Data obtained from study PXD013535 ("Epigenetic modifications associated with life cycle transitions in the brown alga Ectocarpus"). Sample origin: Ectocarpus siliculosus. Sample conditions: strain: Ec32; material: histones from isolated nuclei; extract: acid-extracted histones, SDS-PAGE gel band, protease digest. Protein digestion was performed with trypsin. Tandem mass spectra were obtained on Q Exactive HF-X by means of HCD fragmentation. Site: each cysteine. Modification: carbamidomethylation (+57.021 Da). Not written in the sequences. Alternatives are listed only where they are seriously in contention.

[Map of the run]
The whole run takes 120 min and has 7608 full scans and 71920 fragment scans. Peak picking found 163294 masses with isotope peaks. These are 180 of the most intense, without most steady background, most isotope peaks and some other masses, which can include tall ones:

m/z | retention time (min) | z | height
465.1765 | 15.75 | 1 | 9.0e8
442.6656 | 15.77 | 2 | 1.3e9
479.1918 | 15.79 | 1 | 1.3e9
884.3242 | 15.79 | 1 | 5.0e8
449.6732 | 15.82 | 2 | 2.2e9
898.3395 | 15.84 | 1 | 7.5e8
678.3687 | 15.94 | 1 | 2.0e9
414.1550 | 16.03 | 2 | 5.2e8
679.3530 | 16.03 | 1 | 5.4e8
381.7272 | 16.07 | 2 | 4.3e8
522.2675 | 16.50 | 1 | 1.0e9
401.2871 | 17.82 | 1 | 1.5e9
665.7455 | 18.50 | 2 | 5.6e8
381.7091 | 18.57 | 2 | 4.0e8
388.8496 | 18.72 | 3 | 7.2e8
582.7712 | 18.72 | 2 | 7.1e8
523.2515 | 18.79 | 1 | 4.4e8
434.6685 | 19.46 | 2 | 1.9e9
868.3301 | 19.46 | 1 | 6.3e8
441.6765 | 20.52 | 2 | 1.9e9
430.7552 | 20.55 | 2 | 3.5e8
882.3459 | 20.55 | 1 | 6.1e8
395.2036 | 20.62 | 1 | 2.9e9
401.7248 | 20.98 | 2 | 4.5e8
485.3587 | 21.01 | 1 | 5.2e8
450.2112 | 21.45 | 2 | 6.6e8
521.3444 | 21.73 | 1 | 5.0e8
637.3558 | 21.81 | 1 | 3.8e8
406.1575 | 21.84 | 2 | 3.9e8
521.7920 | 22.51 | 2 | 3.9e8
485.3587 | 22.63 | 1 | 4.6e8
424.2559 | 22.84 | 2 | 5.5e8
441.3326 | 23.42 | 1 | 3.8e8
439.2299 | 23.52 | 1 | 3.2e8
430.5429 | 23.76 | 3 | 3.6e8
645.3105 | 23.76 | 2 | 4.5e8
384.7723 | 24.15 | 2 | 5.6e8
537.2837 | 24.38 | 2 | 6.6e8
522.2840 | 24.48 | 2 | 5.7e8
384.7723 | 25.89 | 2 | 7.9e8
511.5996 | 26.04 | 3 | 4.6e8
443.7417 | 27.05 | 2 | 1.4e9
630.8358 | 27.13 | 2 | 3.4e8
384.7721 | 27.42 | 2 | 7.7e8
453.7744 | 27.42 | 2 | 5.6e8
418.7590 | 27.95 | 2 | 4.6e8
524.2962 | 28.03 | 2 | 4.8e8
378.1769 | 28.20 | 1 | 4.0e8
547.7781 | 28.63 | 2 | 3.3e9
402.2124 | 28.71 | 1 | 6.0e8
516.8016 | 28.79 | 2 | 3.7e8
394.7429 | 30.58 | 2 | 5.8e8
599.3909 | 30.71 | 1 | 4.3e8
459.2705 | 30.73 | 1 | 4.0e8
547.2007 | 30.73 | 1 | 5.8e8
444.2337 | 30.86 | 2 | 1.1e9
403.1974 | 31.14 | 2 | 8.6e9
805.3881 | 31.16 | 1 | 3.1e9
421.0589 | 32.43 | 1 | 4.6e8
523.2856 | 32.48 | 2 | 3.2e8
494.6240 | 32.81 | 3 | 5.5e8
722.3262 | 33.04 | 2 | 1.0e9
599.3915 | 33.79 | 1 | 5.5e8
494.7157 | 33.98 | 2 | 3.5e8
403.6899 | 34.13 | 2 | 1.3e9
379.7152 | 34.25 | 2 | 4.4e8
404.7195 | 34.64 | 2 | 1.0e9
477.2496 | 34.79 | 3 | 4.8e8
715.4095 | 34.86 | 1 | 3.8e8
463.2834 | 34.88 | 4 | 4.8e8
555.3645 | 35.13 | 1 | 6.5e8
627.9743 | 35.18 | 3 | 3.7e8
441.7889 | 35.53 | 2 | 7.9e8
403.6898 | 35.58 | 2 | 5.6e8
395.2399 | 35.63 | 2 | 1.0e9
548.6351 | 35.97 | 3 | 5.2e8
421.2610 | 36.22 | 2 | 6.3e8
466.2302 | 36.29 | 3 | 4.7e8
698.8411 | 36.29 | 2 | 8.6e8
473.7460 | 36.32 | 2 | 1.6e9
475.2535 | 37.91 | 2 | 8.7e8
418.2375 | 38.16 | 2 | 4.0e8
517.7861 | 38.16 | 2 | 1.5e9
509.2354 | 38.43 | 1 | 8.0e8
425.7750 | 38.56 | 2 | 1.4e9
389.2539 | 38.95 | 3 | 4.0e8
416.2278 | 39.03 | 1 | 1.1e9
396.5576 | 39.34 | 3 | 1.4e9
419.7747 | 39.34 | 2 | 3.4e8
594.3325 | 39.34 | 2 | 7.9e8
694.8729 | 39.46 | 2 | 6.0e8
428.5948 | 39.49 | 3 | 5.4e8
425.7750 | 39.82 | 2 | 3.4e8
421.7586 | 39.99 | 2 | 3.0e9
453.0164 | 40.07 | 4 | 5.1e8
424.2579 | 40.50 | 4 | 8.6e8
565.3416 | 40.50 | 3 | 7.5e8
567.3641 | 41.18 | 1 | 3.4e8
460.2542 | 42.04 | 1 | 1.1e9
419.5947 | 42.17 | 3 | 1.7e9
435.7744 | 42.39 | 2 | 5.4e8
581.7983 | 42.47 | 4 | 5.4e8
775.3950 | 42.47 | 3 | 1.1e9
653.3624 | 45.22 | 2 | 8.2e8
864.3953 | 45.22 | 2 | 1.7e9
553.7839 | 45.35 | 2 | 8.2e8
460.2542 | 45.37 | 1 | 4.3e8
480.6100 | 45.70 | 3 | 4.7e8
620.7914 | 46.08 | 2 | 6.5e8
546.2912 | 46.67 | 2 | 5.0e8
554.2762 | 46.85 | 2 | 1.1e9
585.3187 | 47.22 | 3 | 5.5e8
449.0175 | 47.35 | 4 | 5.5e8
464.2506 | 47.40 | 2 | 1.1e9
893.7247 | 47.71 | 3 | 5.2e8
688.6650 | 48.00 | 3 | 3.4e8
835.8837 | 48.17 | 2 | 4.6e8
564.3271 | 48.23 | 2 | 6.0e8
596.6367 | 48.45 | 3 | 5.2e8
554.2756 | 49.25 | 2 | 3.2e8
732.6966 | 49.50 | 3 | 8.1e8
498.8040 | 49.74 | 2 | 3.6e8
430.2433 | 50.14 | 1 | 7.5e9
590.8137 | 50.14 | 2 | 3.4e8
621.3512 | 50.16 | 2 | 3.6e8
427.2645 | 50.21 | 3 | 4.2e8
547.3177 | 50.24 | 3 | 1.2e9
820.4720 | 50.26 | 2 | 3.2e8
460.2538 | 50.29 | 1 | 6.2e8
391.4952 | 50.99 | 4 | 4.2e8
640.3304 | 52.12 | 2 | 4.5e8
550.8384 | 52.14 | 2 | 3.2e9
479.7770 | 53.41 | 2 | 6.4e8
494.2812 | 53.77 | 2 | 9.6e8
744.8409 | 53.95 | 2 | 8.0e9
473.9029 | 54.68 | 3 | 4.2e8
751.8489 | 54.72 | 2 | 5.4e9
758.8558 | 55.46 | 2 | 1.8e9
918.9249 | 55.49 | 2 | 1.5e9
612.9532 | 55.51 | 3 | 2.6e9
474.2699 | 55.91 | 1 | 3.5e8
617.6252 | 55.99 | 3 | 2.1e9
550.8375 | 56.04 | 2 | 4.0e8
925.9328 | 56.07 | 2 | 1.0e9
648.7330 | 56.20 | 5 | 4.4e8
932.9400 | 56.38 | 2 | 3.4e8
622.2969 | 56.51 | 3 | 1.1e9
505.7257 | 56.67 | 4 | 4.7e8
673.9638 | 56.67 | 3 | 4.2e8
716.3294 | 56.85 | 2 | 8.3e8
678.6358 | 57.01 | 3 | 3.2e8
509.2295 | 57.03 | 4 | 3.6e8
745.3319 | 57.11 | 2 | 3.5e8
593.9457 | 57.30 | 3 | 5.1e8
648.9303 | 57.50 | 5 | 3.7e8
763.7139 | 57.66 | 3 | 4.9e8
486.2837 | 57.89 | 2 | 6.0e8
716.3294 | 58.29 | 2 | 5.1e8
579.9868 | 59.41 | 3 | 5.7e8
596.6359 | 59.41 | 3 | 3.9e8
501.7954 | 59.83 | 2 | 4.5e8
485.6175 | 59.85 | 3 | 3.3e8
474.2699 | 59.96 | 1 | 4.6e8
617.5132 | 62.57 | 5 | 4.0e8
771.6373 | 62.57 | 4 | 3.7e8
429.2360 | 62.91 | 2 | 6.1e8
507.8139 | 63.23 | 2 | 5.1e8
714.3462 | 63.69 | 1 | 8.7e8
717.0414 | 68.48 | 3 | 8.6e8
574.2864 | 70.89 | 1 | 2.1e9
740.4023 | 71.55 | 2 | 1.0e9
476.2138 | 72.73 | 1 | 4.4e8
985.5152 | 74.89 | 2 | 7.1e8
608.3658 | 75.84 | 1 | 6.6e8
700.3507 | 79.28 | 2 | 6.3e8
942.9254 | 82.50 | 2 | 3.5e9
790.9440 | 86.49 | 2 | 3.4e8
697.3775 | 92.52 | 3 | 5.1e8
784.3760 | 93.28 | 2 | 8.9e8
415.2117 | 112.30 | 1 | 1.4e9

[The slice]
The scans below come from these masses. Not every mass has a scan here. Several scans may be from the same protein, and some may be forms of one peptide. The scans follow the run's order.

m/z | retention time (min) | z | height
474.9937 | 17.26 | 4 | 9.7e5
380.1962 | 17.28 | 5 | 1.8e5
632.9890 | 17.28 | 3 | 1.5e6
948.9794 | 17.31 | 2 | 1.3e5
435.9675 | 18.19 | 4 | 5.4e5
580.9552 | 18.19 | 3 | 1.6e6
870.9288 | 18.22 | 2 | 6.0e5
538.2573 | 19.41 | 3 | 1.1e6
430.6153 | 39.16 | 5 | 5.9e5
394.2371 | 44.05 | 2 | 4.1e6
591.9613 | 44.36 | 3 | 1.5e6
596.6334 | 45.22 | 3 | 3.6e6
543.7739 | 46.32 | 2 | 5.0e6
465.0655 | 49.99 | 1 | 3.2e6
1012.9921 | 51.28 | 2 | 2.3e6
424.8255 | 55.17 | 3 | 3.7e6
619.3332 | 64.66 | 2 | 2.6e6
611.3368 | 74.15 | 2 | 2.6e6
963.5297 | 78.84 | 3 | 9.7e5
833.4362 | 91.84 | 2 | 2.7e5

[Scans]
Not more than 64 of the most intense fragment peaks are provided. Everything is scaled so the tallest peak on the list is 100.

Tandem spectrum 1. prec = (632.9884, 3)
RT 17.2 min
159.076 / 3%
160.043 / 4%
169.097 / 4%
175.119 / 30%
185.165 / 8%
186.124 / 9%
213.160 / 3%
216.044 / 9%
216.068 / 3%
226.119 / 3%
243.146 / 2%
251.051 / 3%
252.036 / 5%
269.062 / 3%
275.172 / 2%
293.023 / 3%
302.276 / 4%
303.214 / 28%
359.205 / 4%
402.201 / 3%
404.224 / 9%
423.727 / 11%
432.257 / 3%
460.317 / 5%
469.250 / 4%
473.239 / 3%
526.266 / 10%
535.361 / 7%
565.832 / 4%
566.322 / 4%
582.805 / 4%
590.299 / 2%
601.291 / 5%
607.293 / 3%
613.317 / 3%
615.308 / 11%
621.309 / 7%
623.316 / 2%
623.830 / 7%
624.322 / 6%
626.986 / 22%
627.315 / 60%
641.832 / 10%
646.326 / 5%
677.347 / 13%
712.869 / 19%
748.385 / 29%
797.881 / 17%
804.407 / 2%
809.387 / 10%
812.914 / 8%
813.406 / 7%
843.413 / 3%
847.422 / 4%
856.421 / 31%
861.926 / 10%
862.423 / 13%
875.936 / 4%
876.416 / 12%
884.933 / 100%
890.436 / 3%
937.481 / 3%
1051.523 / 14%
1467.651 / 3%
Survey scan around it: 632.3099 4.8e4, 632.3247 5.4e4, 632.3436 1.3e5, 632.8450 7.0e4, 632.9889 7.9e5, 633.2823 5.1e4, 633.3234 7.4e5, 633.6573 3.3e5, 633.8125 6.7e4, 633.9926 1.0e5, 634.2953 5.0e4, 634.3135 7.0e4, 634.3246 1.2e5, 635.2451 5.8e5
Ion assignments: y1 = 175.119; y2 = 303.214; y3 = 432.257; y5²⁺ = 359.205; y6²⁺ = 423.727; y9²⁺ = 613.317; y10²⁺ = 641.832; y11²⁺ = 677.347; y12²⁺ = 712.869; y13²⁺ = 748.385; y14²⁺ = 812.914; y15²⁺ = 856.421; y16²⁺ = 884.933; b2 = 186.124; b4 = 402.201; b5 = 473.239; b7 = 615.308; b11 = 1051.523; b11²⁺ = 526.266; b15²⁺ = 797.881; b16²⁺ = 861.926; y14-NH3²⁺ = 804.407; y15-H2O²⁺ = 847.422; y16-H2O²⁺ = 875.936; y16-NH3²⁺ = 876.416; b2-NH3 = 169.097; parent-H2O³⁺ = 626.986; parent-NH3³⁺ = 627.315; b16²⁺ 13C = 862.423
Leading candidate: KGSEAAAGIHEEREEKR
Confidence: 98%
Protein: Small nuclear ribonucleoprotein-associated protein (SmB, D7G689)

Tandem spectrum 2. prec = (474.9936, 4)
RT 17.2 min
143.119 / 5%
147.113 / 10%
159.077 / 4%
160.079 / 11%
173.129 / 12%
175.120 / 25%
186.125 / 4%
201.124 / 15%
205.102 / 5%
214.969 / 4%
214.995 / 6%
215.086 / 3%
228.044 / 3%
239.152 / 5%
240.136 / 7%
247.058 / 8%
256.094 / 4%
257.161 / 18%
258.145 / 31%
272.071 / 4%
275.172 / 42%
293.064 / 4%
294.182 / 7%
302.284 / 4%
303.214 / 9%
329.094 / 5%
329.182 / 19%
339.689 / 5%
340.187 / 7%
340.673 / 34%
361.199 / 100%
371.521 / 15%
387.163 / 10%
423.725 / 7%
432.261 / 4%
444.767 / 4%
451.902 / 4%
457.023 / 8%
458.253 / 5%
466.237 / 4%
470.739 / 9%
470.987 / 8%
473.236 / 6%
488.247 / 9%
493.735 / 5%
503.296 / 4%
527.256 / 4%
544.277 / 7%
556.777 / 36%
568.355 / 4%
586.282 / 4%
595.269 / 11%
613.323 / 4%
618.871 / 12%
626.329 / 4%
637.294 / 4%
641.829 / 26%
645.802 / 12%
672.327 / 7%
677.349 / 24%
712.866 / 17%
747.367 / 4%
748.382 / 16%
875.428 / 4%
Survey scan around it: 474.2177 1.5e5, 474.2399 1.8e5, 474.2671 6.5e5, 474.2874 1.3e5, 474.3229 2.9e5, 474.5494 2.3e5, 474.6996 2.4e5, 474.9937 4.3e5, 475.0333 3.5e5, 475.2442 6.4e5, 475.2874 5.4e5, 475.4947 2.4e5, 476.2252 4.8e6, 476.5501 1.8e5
Same neutral mass as scan 1, at another charge and at about the same time. Shared peaks include that scan's y2, y3, y6²⁺, y9²⁺, y10²⁺, y11²⁺, y12²⁺ and y13²⁺.
Ion assignments: y1 = 175.120; y2 = 303.214; y3 = 432.261; y6²⁺ = 423.725; y7²⁺ = 488.247; y8²⁺ = 556.777; y8³⁺ = 371.521; y9²⁺ = 613.323; y10²⁺ = 641.829; y11²⁺ = 677.349; y11³⁺ = 451.902; y12²⁺ = 712.866; y13²⁺ = 748.382; b2 = 186.125; b5 = 473.236; b6 = 544.277; b8 = 672.327; parent-NH3⁴⁺ = 470.739; parent-NH3⁴⁺ 13C = 470.987
Leading candidate: KGSEAAAGIHEEREEKR
Confidence: 99%
Protein: Small nuclear ribonucleoprotein-associated protein (SmB, D7G689)

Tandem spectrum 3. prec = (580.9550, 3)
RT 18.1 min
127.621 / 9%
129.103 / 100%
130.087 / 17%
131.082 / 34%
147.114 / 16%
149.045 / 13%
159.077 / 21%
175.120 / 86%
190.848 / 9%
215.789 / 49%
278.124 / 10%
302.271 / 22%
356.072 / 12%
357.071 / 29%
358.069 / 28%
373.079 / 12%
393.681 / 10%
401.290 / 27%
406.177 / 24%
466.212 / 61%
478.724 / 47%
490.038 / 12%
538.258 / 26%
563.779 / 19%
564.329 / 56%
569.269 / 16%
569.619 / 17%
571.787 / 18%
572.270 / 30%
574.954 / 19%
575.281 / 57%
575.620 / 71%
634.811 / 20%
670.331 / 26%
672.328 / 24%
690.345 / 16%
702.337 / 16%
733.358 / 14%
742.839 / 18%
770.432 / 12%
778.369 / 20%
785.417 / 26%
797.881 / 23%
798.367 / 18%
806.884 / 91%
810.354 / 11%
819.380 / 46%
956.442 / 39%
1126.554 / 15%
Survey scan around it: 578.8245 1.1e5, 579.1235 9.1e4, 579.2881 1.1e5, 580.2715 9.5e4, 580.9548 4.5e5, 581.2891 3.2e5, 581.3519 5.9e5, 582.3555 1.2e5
Against scan 1, this peptide measures about 156.10 Da lighter. The peaks in common include that scan's b15²⁺. Moved by the same mass, divided by the ion's charge: scan 1's y2 to 147.114 (y1 here), y10²⁺ to 563.779 (y9²⁺ here), y12²⁺ to 634.811 (y11²⁺ here), y13²⁺ to 670.331 (y12²⁺ here), y15²⁺ to 778.369 (y14²⁺ here).
Ion assignments: y1 = 147.114; y5 = 690.345; y6 = 819.380; y7 = 956.442; y7²⁺ = 478.724; y9 = 1126.554; y9²⁺ = 563.779; y11²⁺ = 634.811; y12²⁺ = 670.331; y14²⁺ = 778.369; y15²⁺ = 806.884; y15³⁺ = 538.258; b8 = 672.328; b9 = 785.417; b14²⁺ = 733.358; b15²⁺ = 797.881; y1-H2O = 129.103; y1-NH3 = 130.087; y15-NH3²⁺ = 798.367; parent-H2O³⁺ = 574.954; parent-NH3³⁺ = 575.281; parent-NH3³⁺ 13C = 575.620
Leading candidate: KGSEAAAGIHEEREEK
Confidence: 99%
Protein: Small nuclear ribonucleoprotein-associated protein (SmB, D7G689)

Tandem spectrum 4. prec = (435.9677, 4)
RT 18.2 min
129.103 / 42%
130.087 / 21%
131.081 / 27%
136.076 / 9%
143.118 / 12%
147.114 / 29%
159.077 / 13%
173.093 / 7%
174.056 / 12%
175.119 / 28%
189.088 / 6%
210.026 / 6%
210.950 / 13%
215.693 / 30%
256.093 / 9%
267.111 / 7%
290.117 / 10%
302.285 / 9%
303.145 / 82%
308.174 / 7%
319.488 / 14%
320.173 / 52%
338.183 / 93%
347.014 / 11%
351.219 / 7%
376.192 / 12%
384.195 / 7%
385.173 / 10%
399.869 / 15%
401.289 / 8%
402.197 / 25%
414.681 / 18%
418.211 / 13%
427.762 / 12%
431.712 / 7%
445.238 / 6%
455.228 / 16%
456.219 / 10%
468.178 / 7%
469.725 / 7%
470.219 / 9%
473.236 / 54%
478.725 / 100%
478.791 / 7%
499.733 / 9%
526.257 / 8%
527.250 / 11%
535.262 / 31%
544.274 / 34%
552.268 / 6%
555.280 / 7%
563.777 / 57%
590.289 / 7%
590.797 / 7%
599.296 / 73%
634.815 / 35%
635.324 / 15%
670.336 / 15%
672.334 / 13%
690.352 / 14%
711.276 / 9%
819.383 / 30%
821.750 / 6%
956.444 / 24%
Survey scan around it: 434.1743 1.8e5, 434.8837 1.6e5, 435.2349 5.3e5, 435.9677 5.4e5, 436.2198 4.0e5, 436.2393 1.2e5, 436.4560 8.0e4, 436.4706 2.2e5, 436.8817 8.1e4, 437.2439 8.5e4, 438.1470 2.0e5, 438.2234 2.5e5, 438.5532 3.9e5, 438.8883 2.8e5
Same neutral mass as scan 3, in a different charge state and at about the same time. The peaks in common include that scan's y1, y5, y6, y7, y7²⁺, y9²⁺, y11²⁺ and y12²⁺.
Ion assignments: y1 = 147.114; y5 = 690.352; y6 = 819.383; y7 = 956.444; y7²⁺ = 478.725; y7³⁺ = 319.488; y8²⁺ = 535.262; y9²⁺ = 563.777; y9³⁺ = 376.192; y10²⁺ = 599.296; y10³⁺ = 399.869; y11²⁺ = 634.815; y12²⁺ = 670.336; b4 = 402.197; b5 = 473.236; b6 = 544.274; b8 = 672.334; b11²⁺ = 526.257; y1-H2O = 129.103; y1-NH3 = 130.087; y7-H2O²⁺ = 469.725; y7-NH3²⁺ = 470.219; y10-H2O²⁺ = 590.289; b4-H2O = 384.195; b4-NH3 = 385.173; b5-H2O = 455.228; b6-NH3 = 527.250; a5 = 445.238; parent-NH3⁴⁺ = 431.712; int. HE = 267.111; int. GIH = 308.174
Leading candidate: KGSEAAAGIHEEREEK
Confidence: 99%
Protein: Small nuclear ribonucleoprotein-associated protein (SmB, D7G689)

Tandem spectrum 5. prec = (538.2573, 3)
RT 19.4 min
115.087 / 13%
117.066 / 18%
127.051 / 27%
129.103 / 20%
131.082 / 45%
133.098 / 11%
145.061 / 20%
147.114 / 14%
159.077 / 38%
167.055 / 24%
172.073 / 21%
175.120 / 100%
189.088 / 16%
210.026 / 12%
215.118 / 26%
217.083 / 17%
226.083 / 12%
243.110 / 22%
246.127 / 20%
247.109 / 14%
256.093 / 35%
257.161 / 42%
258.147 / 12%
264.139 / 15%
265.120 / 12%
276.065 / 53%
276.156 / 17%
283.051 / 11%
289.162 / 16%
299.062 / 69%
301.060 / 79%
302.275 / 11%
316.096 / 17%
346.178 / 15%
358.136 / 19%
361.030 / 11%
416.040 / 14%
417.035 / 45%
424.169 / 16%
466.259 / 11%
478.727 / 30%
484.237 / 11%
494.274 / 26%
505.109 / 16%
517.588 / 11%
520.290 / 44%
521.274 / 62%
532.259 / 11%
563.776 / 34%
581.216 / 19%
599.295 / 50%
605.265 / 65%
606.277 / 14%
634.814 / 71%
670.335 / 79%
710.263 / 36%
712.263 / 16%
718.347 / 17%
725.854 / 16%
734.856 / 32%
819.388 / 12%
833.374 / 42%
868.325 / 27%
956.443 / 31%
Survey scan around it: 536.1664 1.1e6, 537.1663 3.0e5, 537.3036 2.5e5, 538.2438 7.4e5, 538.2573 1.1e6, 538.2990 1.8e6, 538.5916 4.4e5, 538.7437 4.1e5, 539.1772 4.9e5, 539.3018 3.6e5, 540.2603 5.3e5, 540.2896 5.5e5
Against scan 4, the neutral mass is about 128.09 Da lighter. Recurring here: scan 4's y1, y6, y7, y7²⁺, y9²⁺, y10²⁺, y11²⁺ and y12²⁺.
Ion assignments: y1 = 147.114; y2 = 276.156; y6 = 819.388; y7 = 956.443; y7²⁺ = 478.727; y9²⁺ = 563.776; y10²⁺ = 599.295; y11²⁺ = 634.814; y12²⁺ = 670.335; y13²⁺ = 734.856; b2 = 145.061; y1-H2O = 129.103; y2-H2O = 258.147; y13-H2O²⁺ = 725.854; b2-H2O = 127.051; b3-H2O = 256.093; a2 = 117.066; parent-H2O³⁺ = 532.259
Leading candidate: GSEAAAGIHEEREEK
Confidence: 99%
Protein: Small nuclear ribonucleoprotein-associated protein (SmB, D7G689)

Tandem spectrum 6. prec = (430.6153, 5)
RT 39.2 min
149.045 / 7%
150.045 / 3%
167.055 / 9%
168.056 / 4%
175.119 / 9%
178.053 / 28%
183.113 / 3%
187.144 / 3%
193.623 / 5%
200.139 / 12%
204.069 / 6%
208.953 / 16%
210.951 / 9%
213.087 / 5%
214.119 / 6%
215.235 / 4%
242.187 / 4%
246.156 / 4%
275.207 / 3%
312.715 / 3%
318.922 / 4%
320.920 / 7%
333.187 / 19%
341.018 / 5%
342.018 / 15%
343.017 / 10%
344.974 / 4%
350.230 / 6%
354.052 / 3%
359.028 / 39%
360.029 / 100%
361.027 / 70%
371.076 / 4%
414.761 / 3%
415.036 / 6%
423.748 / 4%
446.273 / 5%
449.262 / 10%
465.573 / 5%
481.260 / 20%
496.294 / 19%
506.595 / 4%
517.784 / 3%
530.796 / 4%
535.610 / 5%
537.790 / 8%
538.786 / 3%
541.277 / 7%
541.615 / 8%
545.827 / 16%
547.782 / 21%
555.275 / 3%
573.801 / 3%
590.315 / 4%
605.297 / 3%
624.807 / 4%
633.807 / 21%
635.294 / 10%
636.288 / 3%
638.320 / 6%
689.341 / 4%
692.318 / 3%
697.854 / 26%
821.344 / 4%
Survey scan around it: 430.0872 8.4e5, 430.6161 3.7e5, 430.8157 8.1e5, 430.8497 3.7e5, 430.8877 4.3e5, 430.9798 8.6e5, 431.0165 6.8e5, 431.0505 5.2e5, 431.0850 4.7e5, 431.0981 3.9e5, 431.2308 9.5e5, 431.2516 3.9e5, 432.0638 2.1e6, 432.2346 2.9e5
Ion assignments: no assignments
Leading candidate: none found

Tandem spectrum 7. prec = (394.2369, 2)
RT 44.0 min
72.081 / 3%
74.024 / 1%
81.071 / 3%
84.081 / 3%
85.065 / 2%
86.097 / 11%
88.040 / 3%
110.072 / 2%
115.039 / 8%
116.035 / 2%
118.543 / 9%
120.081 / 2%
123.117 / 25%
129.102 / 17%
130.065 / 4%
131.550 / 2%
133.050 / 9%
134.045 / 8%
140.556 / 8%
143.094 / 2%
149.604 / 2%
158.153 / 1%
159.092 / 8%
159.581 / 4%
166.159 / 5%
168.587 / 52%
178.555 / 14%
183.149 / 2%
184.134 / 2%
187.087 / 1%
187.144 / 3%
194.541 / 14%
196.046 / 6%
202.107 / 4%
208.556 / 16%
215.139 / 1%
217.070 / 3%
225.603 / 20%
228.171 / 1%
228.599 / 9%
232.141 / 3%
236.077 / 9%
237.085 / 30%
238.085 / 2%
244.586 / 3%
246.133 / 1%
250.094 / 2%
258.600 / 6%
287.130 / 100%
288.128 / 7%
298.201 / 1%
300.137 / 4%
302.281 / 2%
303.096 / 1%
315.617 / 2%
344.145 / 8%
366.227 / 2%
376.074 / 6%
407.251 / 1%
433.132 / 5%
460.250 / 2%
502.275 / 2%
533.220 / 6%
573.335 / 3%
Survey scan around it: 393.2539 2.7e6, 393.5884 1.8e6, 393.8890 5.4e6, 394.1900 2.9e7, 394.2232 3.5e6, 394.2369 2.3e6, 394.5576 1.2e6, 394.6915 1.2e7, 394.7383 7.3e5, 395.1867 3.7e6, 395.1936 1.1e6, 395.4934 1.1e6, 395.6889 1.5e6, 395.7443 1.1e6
Ion assignments: no assignments
Leading candidate: no reliable match

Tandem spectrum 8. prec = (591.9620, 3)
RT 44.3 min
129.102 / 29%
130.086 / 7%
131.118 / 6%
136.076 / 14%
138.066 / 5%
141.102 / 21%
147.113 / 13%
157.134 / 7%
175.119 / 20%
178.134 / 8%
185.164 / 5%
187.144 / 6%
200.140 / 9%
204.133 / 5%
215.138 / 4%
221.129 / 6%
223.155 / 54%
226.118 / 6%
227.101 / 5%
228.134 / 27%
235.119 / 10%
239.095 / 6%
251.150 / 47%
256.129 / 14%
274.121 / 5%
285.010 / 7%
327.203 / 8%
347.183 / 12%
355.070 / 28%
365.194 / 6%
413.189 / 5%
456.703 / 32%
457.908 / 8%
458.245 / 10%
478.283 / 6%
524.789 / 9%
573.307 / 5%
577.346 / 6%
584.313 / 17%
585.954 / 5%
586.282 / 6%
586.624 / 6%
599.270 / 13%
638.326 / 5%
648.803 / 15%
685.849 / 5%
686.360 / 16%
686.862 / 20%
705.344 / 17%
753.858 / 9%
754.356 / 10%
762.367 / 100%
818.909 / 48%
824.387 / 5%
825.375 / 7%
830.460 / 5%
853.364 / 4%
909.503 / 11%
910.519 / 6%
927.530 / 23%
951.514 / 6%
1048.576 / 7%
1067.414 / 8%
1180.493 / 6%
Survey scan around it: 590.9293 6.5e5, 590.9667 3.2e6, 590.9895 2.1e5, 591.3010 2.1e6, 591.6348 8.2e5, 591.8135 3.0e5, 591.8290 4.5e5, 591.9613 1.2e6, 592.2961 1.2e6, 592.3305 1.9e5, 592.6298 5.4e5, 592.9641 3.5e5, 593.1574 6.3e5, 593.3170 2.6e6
Ion assignments: y1 = 175.119; y6²⁺ = 456.703; y9²⁺ = 599.270; y10²⁺ = 648.803; y11²⁺ = 705.344; y12²⁺ = 762.367; y13²⁺ = 818.909; b2 = 251.150; b3 = 365.194; b4 = 478.283; b5 = 577.346; y8-NH3 = 1067.414; y12-NH3²⁺ = 753.858; b3-H2O = 347.183; a2 = 223.155; parent-H2O³⁺ = 585.954; parent-NH3³⁺ = 586.282; int. LN-CO = 200.140; int. LN = 228.134; int. NLV = 327.203; Y immonium = 136.076; y12-NH3²⁺ 13C = 754.356
Leading candidate: HLNLVLGDCEEYRR
Confidence: 99%
Protein: Small nuclear ribonucleoprotein-associated protein (SmB, D7G689)

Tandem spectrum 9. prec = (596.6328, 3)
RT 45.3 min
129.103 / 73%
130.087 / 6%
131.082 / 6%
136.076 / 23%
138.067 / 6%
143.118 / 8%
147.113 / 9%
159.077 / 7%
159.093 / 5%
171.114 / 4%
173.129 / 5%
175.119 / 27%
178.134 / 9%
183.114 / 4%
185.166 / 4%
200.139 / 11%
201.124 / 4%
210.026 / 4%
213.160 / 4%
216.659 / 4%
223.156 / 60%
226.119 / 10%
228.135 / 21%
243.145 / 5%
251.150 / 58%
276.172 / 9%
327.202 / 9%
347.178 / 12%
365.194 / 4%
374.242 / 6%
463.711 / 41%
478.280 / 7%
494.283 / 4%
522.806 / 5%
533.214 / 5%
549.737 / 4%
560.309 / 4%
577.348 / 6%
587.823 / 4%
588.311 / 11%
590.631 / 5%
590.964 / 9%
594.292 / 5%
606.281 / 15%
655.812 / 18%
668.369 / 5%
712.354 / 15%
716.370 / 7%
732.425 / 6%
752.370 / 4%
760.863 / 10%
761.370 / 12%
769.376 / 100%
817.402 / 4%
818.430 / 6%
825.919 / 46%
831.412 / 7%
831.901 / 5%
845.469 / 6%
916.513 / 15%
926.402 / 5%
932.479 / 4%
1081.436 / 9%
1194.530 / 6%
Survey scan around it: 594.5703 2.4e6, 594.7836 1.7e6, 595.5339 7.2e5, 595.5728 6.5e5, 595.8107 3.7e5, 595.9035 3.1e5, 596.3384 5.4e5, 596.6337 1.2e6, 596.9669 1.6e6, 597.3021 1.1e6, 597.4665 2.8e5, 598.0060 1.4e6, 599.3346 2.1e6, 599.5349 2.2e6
Against scan 8, the neutral mass is about 14.01 Da heavier. The peaks in common include scan 8's b2, b3, b4, b5 and y1. Shifted by that mass, divided by the ion's charge: scan 8's y6²⁺ to 463.711, y9²⁺ to 606.281, y10²⁺ to 655.812, y11²⁺ to 712.354, y12²⁺ to 769.376.
Ion assignments: y1 = 175.119; y6²⁺ = 463.711; y8²⁺ = 549.737; y9²⁺ = 606.281; y10²⁺ = 655.812; y11²⁺ = 712.354; y12²⁺ = 769.376; y13²⁺ = 825.919; b2 = 251.150; b3 = 365.194; b4 = 478.280; b5 = 577.348; y8-NH3 = 1081.436; y9-NH3 = 1194.530; y12-NH3²⁺ = 760.863; y13-NH3²⁺ = 817.402; a2 = 223.156; parent-H2O³⁺ = 590.631; parent-NH3³⁺ = 590.964; int. LG-CO = 143.118; int. LG = 171.114; int. LV-CO = 185.166; int. LN-CO = 200.139; int. LV = 213.160; int. LN = 228.135; int. NLV = 327.202; Y immonium = 136.076; y12-NH3²⁺ 13C = 761.370
Leading candidate: HLNLVLGDCEEYR[Methyl]R
Confidence: 98%
Protein: Small nuclear ribonucleoprotein-associated protein (SmB, D7G689)

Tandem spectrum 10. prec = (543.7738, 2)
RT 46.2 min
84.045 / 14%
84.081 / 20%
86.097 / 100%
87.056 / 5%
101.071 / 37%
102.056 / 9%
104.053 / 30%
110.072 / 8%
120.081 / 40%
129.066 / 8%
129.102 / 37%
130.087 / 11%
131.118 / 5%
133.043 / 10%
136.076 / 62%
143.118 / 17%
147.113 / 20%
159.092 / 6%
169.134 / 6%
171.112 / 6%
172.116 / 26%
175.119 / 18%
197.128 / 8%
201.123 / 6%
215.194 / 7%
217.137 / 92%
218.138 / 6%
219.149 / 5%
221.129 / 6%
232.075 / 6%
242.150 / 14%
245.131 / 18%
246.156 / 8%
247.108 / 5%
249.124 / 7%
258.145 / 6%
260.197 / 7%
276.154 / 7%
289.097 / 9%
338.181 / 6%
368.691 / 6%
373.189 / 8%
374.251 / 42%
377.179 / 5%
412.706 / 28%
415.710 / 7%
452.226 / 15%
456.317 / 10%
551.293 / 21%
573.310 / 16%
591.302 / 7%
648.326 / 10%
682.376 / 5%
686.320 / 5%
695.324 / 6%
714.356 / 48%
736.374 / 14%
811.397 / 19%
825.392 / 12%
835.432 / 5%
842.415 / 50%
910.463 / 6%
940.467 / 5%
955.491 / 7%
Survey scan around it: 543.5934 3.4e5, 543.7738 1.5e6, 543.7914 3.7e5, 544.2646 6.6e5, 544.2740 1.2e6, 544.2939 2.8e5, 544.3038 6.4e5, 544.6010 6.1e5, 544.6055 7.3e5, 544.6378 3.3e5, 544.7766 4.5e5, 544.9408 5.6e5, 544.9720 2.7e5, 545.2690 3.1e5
Ion assignments: y1 = 175.119; y2 = 338.181; y3 = 452.226; y4 = 551.293; y4²⁺ = 276.154; y5 = 714.356; y6 = 842.415; y7 = 955.491; b2 = 245.131; b3 = 373.189; y6-NH3 = 825.392; a2 = 217.137; int. LQ = 242.150; int. YVN = 377.179; Q-NH3 immonium = 84.045; L/I immonium = 86.097; N immonium = 87.056; Q immonium = 101.071; M immonium = 104.053; Y immonium = 136.076
Leading candidate: MLQYVNYR
Confidence: 99%
Protein: Small nuclear ribonucleoprotein-associated protein (SmB, D7G689)

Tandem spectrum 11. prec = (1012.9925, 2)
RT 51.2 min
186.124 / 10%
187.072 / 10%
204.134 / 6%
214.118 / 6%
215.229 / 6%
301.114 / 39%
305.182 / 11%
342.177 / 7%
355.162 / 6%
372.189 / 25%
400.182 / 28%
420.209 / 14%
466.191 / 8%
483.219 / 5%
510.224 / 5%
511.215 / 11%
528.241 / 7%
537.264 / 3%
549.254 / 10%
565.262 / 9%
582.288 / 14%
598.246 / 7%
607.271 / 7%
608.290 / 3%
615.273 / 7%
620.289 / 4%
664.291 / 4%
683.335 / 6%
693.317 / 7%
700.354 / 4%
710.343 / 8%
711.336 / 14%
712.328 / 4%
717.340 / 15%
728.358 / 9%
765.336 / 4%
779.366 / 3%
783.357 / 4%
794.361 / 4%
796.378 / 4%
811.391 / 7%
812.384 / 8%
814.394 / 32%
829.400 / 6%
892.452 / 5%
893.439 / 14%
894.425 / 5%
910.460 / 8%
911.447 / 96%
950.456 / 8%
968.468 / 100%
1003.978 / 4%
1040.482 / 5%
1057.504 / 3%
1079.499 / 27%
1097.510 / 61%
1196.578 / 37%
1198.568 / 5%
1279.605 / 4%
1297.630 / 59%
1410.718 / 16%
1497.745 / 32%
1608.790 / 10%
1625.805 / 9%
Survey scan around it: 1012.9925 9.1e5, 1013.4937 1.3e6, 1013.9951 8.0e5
Ion assignments: y2 = 204.134; y3 = 305.182; y4 = 420.209; y5 = 549.254; y6 = 620.289; y7 = 717.340; y8 = 814.394; y9 = 911.447; y10 = 968.468; y11 = 1097.510; y12 = 1196.578; y13 = 1297.630; y14 = 1410.718; y15 = 1497.745; y16 = 1625.805; b2 = 187.072; b3 = 301.114; b4 = 400.182; b5 = 528.241; b6 = 615.273; b7 = 728.358; b8 = 829.400; y2-H2O = 186.124; y8-H2O = 796.378; y9-H2O = 893.439; y9-NH3 = 894.425; y10-H2O = 950.456; y11-H2O = 1079.499; b5-NH3 = 511.215; b6-NH3 = 598.246; b7-H2O = 710.343; b7-NH3 = 711.336; b8-H2O = 811.391; b8-NH3 = 812.384; b9-H2O = 910.460; b10-NH3 = 1040.482; a4 = 372.189; parent-H2O²⁺ = 1003.978; int. NV = 214.118; int. NVQ = 342.177; int. PPPAED = 607.271
Leading candidate: GENVQSLTVEGPPPAEDTGK
Confidence: 99%
Protein: Small nuclear ribonucleoprotein-associated protein (SmB, D7G689)

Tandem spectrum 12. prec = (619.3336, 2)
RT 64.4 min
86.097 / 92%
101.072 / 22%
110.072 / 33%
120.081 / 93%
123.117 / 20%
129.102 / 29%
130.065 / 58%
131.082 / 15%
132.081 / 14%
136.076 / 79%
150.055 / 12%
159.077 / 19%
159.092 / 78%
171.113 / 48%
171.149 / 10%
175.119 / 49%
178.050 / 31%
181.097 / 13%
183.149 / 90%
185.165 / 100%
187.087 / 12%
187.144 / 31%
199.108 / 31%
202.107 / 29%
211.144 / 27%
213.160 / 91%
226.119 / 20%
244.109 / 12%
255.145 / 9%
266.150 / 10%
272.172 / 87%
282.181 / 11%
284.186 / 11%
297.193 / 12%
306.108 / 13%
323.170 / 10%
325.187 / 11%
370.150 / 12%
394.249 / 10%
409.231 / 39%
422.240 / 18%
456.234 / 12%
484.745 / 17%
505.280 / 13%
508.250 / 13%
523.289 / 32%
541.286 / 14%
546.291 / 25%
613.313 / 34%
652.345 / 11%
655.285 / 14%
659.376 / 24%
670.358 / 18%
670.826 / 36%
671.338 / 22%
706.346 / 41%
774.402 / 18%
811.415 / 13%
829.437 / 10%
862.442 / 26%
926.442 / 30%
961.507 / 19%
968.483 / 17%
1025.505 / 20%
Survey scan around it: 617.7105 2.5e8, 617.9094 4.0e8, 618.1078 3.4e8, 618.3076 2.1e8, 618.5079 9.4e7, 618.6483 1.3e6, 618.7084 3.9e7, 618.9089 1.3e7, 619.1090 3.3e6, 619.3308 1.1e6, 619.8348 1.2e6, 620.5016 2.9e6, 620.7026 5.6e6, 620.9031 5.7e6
Ion assignments: y1 = 175.119; y4 = 508.250; y5 = 655.285; y8 = 926.442; y9 = 1025.505; b2 = 213.160; y8-CH4SO = 862.442; y9-CH4SO = 961.507; a2 = 185.165; L/I immonium = 86.097; F immonium = 120.081
Leading candidate: VLVGTLM[Oxidation]AFDR
Confidence: 99%
Protein: Small nuclear ribonucleoprotein-associated protein (SmB, D7G689)

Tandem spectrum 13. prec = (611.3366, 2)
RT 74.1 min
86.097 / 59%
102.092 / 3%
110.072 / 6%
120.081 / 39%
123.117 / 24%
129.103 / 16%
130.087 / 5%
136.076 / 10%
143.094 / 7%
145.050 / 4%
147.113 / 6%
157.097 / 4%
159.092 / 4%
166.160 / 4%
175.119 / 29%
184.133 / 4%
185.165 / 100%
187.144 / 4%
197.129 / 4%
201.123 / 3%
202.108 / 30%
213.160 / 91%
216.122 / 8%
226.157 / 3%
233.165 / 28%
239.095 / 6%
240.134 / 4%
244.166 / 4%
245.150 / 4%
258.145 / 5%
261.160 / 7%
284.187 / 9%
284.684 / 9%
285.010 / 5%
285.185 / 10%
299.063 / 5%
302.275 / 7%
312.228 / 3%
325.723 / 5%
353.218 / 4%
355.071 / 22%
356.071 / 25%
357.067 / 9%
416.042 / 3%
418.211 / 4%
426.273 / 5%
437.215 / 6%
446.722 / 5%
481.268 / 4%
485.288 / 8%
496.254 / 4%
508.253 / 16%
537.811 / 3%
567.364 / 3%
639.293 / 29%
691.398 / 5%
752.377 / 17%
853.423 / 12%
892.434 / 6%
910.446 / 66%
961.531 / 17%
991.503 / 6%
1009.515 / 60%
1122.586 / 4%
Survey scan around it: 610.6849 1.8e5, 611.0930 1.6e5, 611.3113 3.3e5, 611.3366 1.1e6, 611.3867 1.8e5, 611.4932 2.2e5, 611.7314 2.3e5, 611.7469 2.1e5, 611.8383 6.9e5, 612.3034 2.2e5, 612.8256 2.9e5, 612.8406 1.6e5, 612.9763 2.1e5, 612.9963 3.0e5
Compared with scan 12, this peptide measures about 15.99 Da lighter. Recurring here: that scan's b2, y1 and y4. Shifted by that mass: that scan's y5 to 639.293, y8 to 910.446, y9 to 1009.515.
Ion assignments: y1 = 175.119; y3 = 437.215; y4 = 508.253; y5 = 639.293; y6 = 752.377; y7 = 853.423; y8 = 910.446; y9 = 1009.515; b2 = 213.160; b3 = 312.228; y7-H2O²⁺ = 418.211; y8-H2O = 892.434; y8-H2O²⁺ = 446.722; y9-H2O = 991.503; y9-H2O²⁺ = 496.254; a2 = 185.165; int. VG-CO = 129.103; int. VG = 157.097; int. VGT-H2O = 240.134; int. VGT = 258.145; L/I immonium = 86.097; F immonium = 120.081
Leading candidate: VLVGTLMAFDR
Confidence: 99%
Protein: Small nuclear ribonucleoprotein-associated protein (SmB, D7G689)

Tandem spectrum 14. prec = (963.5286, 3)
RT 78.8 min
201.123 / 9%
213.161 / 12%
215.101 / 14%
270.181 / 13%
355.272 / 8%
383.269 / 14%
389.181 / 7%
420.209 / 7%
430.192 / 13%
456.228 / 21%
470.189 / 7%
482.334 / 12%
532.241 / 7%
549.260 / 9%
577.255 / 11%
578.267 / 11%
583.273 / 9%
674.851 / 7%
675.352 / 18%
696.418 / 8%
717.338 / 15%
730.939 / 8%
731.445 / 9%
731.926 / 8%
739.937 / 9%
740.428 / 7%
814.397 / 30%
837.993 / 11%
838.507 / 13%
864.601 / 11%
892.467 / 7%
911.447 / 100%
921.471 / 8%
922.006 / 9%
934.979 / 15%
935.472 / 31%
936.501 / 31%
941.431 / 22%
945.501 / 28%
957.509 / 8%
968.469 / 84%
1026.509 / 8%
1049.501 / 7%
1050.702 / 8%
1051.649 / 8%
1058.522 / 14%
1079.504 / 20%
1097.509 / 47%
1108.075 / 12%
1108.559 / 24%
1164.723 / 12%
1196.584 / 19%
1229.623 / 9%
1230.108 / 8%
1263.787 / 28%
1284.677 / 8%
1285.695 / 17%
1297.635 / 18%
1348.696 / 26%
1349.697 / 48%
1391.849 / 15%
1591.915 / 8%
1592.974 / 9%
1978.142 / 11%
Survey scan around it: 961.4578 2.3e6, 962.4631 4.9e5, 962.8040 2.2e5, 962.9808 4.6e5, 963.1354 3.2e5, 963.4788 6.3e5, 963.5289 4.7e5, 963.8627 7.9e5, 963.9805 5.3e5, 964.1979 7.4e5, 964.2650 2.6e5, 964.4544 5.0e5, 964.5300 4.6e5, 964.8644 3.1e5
Compared with scan 11, the neutral mass is about 863.59 Da heavier. Recurring here: scan 11's y5, y7, y8, y9, y10, y11, y12 and y13. Shifted by that mass: scan 11's b3 to 1164.723 (b11 here), b4 to 1263.787 (b12 here), b5 to 1391.849 (b13 here).
Ion assignments: y4 = 420.209; y5 = 549.260; y7 = 717.338; y8 = 814.397; y9 = 911.447; y9²⁺ = 456.228; y10 = 968.469; y11 = 1097.509; y12 = 1196.584; y13 = 1297.635; b2 = 213.161; b3 = 270.181; b4 = 383.269; b5 = 482.334; b8 = 864.601; b11 = 1164.723; b12 = 1263.787; b13 = 1391.849; b13²⁺ = 696.418; b14²⁺ = 739.937; b19 = 1978.142; y11-H2O = 1079.504; b14-H2O²⁺ = 730.939; b16-H2O²⁺ = 837.993; b16-NH3²⁺ = 838.507; a4 = 355.272; parent-H2O³⁺ = 957.509; int. SL = 201.123; b14-H2O²⁺ 13C = 731.445
Leading candidate: VLGLVLLRGENVQSLTVEGPPPAEDTGK
Confidence: 99%
Protein: Small nuclear ribonucleoprotein-associated protein (SmB, D7G689)

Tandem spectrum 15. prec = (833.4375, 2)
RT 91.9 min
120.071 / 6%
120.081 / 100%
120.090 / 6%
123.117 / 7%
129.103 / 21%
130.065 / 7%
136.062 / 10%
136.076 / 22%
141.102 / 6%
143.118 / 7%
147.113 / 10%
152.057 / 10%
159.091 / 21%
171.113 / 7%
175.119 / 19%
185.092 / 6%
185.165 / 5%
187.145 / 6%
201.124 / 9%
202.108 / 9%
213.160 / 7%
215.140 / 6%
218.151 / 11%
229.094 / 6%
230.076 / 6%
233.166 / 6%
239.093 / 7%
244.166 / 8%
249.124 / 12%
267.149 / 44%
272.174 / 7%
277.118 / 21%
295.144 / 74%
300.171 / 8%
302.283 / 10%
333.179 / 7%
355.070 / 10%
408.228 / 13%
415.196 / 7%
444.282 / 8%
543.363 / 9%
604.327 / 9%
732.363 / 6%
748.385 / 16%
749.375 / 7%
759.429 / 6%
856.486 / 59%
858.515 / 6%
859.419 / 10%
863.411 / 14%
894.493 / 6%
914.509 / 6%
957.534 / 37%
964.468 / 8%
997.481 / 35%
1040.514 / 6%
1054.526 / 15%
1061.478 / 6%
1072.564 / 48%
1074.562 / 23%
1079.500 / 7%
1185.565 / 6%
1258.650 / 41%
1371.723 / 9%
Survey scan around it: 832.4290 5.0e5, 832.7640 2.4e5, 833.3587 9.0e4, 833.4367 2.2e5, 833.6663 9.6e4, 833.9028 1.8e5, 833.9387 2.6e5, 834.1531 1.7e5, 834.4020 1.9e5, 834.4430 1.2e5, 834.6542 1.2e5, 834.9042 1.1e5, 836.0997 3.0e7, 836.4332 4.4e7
Ion assignments: y1 = 175.119; y5 = 543.363; y7 = 759.429; y8 = 856.486; y9 = 957.534; y10 = 1072.564; y11 = 1258.650; y12 = 1371.723; b2 = 295.144; b3 = 408.228; a2 = 267.149; int. GL-CO = 143.118; int. GL = 171.113; int. PS = 185.092; int. LV-CO = 185.165; int. LV = 213.160; int. LW-CO = 272.174; int. LW = 300.171; int. LWD = 415.196; F immonium = 120.081; W immonium = 159.091
Leading candidate: FFLWDTPSEGLVVR
Confidence: 99%
Protein: Uncharacterized protein (Esi_0474_0016, D7G2G3)

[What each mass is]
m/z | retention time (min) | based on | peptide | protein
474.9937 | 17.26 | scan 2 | KGSEAAAGIHEEREEKR | SmB
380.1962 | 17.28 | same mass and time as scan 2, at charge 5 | KGSEAAAGIHEEREEKR | SmB
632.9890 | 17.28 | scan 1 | KGSEAAAGIHEEREEKR | SmB
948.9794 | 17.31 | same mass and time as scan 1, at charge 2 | KGSEAAAGIHEEREEKR | SmB
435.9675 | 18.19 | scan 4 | KGSEAAAGIHEEREEK | SmB
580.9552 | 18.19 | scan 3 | KGSEAAAGIHEEREEK | SmB
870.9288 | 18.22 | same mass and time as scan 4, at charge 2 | KGSEAAAGIHEEREEK | SmB
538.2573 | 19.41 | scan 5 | GSEAAAGIHEEREEK | SmB
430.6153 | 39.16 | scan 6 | no label | -
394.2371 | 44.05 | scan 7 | no label | -
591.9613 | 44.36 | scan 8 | HLNLVLGDCEEYRR | SmB
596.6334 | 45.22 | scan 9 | HLNLVLGDCEEYR[Methyl]R | SmB
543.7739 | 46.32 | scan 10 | MLQYVNYR | SmB
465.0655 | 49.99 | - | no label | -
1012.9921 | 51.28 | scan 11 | GENVQSLTVEGPPPAEDTGK | SmB
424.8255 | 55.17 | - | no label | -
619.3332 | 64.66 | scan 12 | VLVGTLM[Oxidation]AFDR | SmB
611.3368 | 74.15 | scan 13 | VLVGTLMAFDR | SmB
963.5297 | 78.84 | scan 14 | VLGLVLLRGENVQSLTVEGPPPAEDTGK | SmB
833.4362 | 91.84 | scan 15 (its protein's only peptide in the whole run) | FFLWDTPSEGLVVR | Uncharacterized protein (D7G2G3) (rests on one peptide)

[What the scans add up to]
- Scans 1, 2, 3, 4, 5, 8, 9, 10, 11, 12, 13 and 14: 8 peptides of Small nuclear ribonucleoprotein-associated protein (SmB, D7G689). These scans cover residues 9-16, 26-50 and 55-99 of its 217 residues.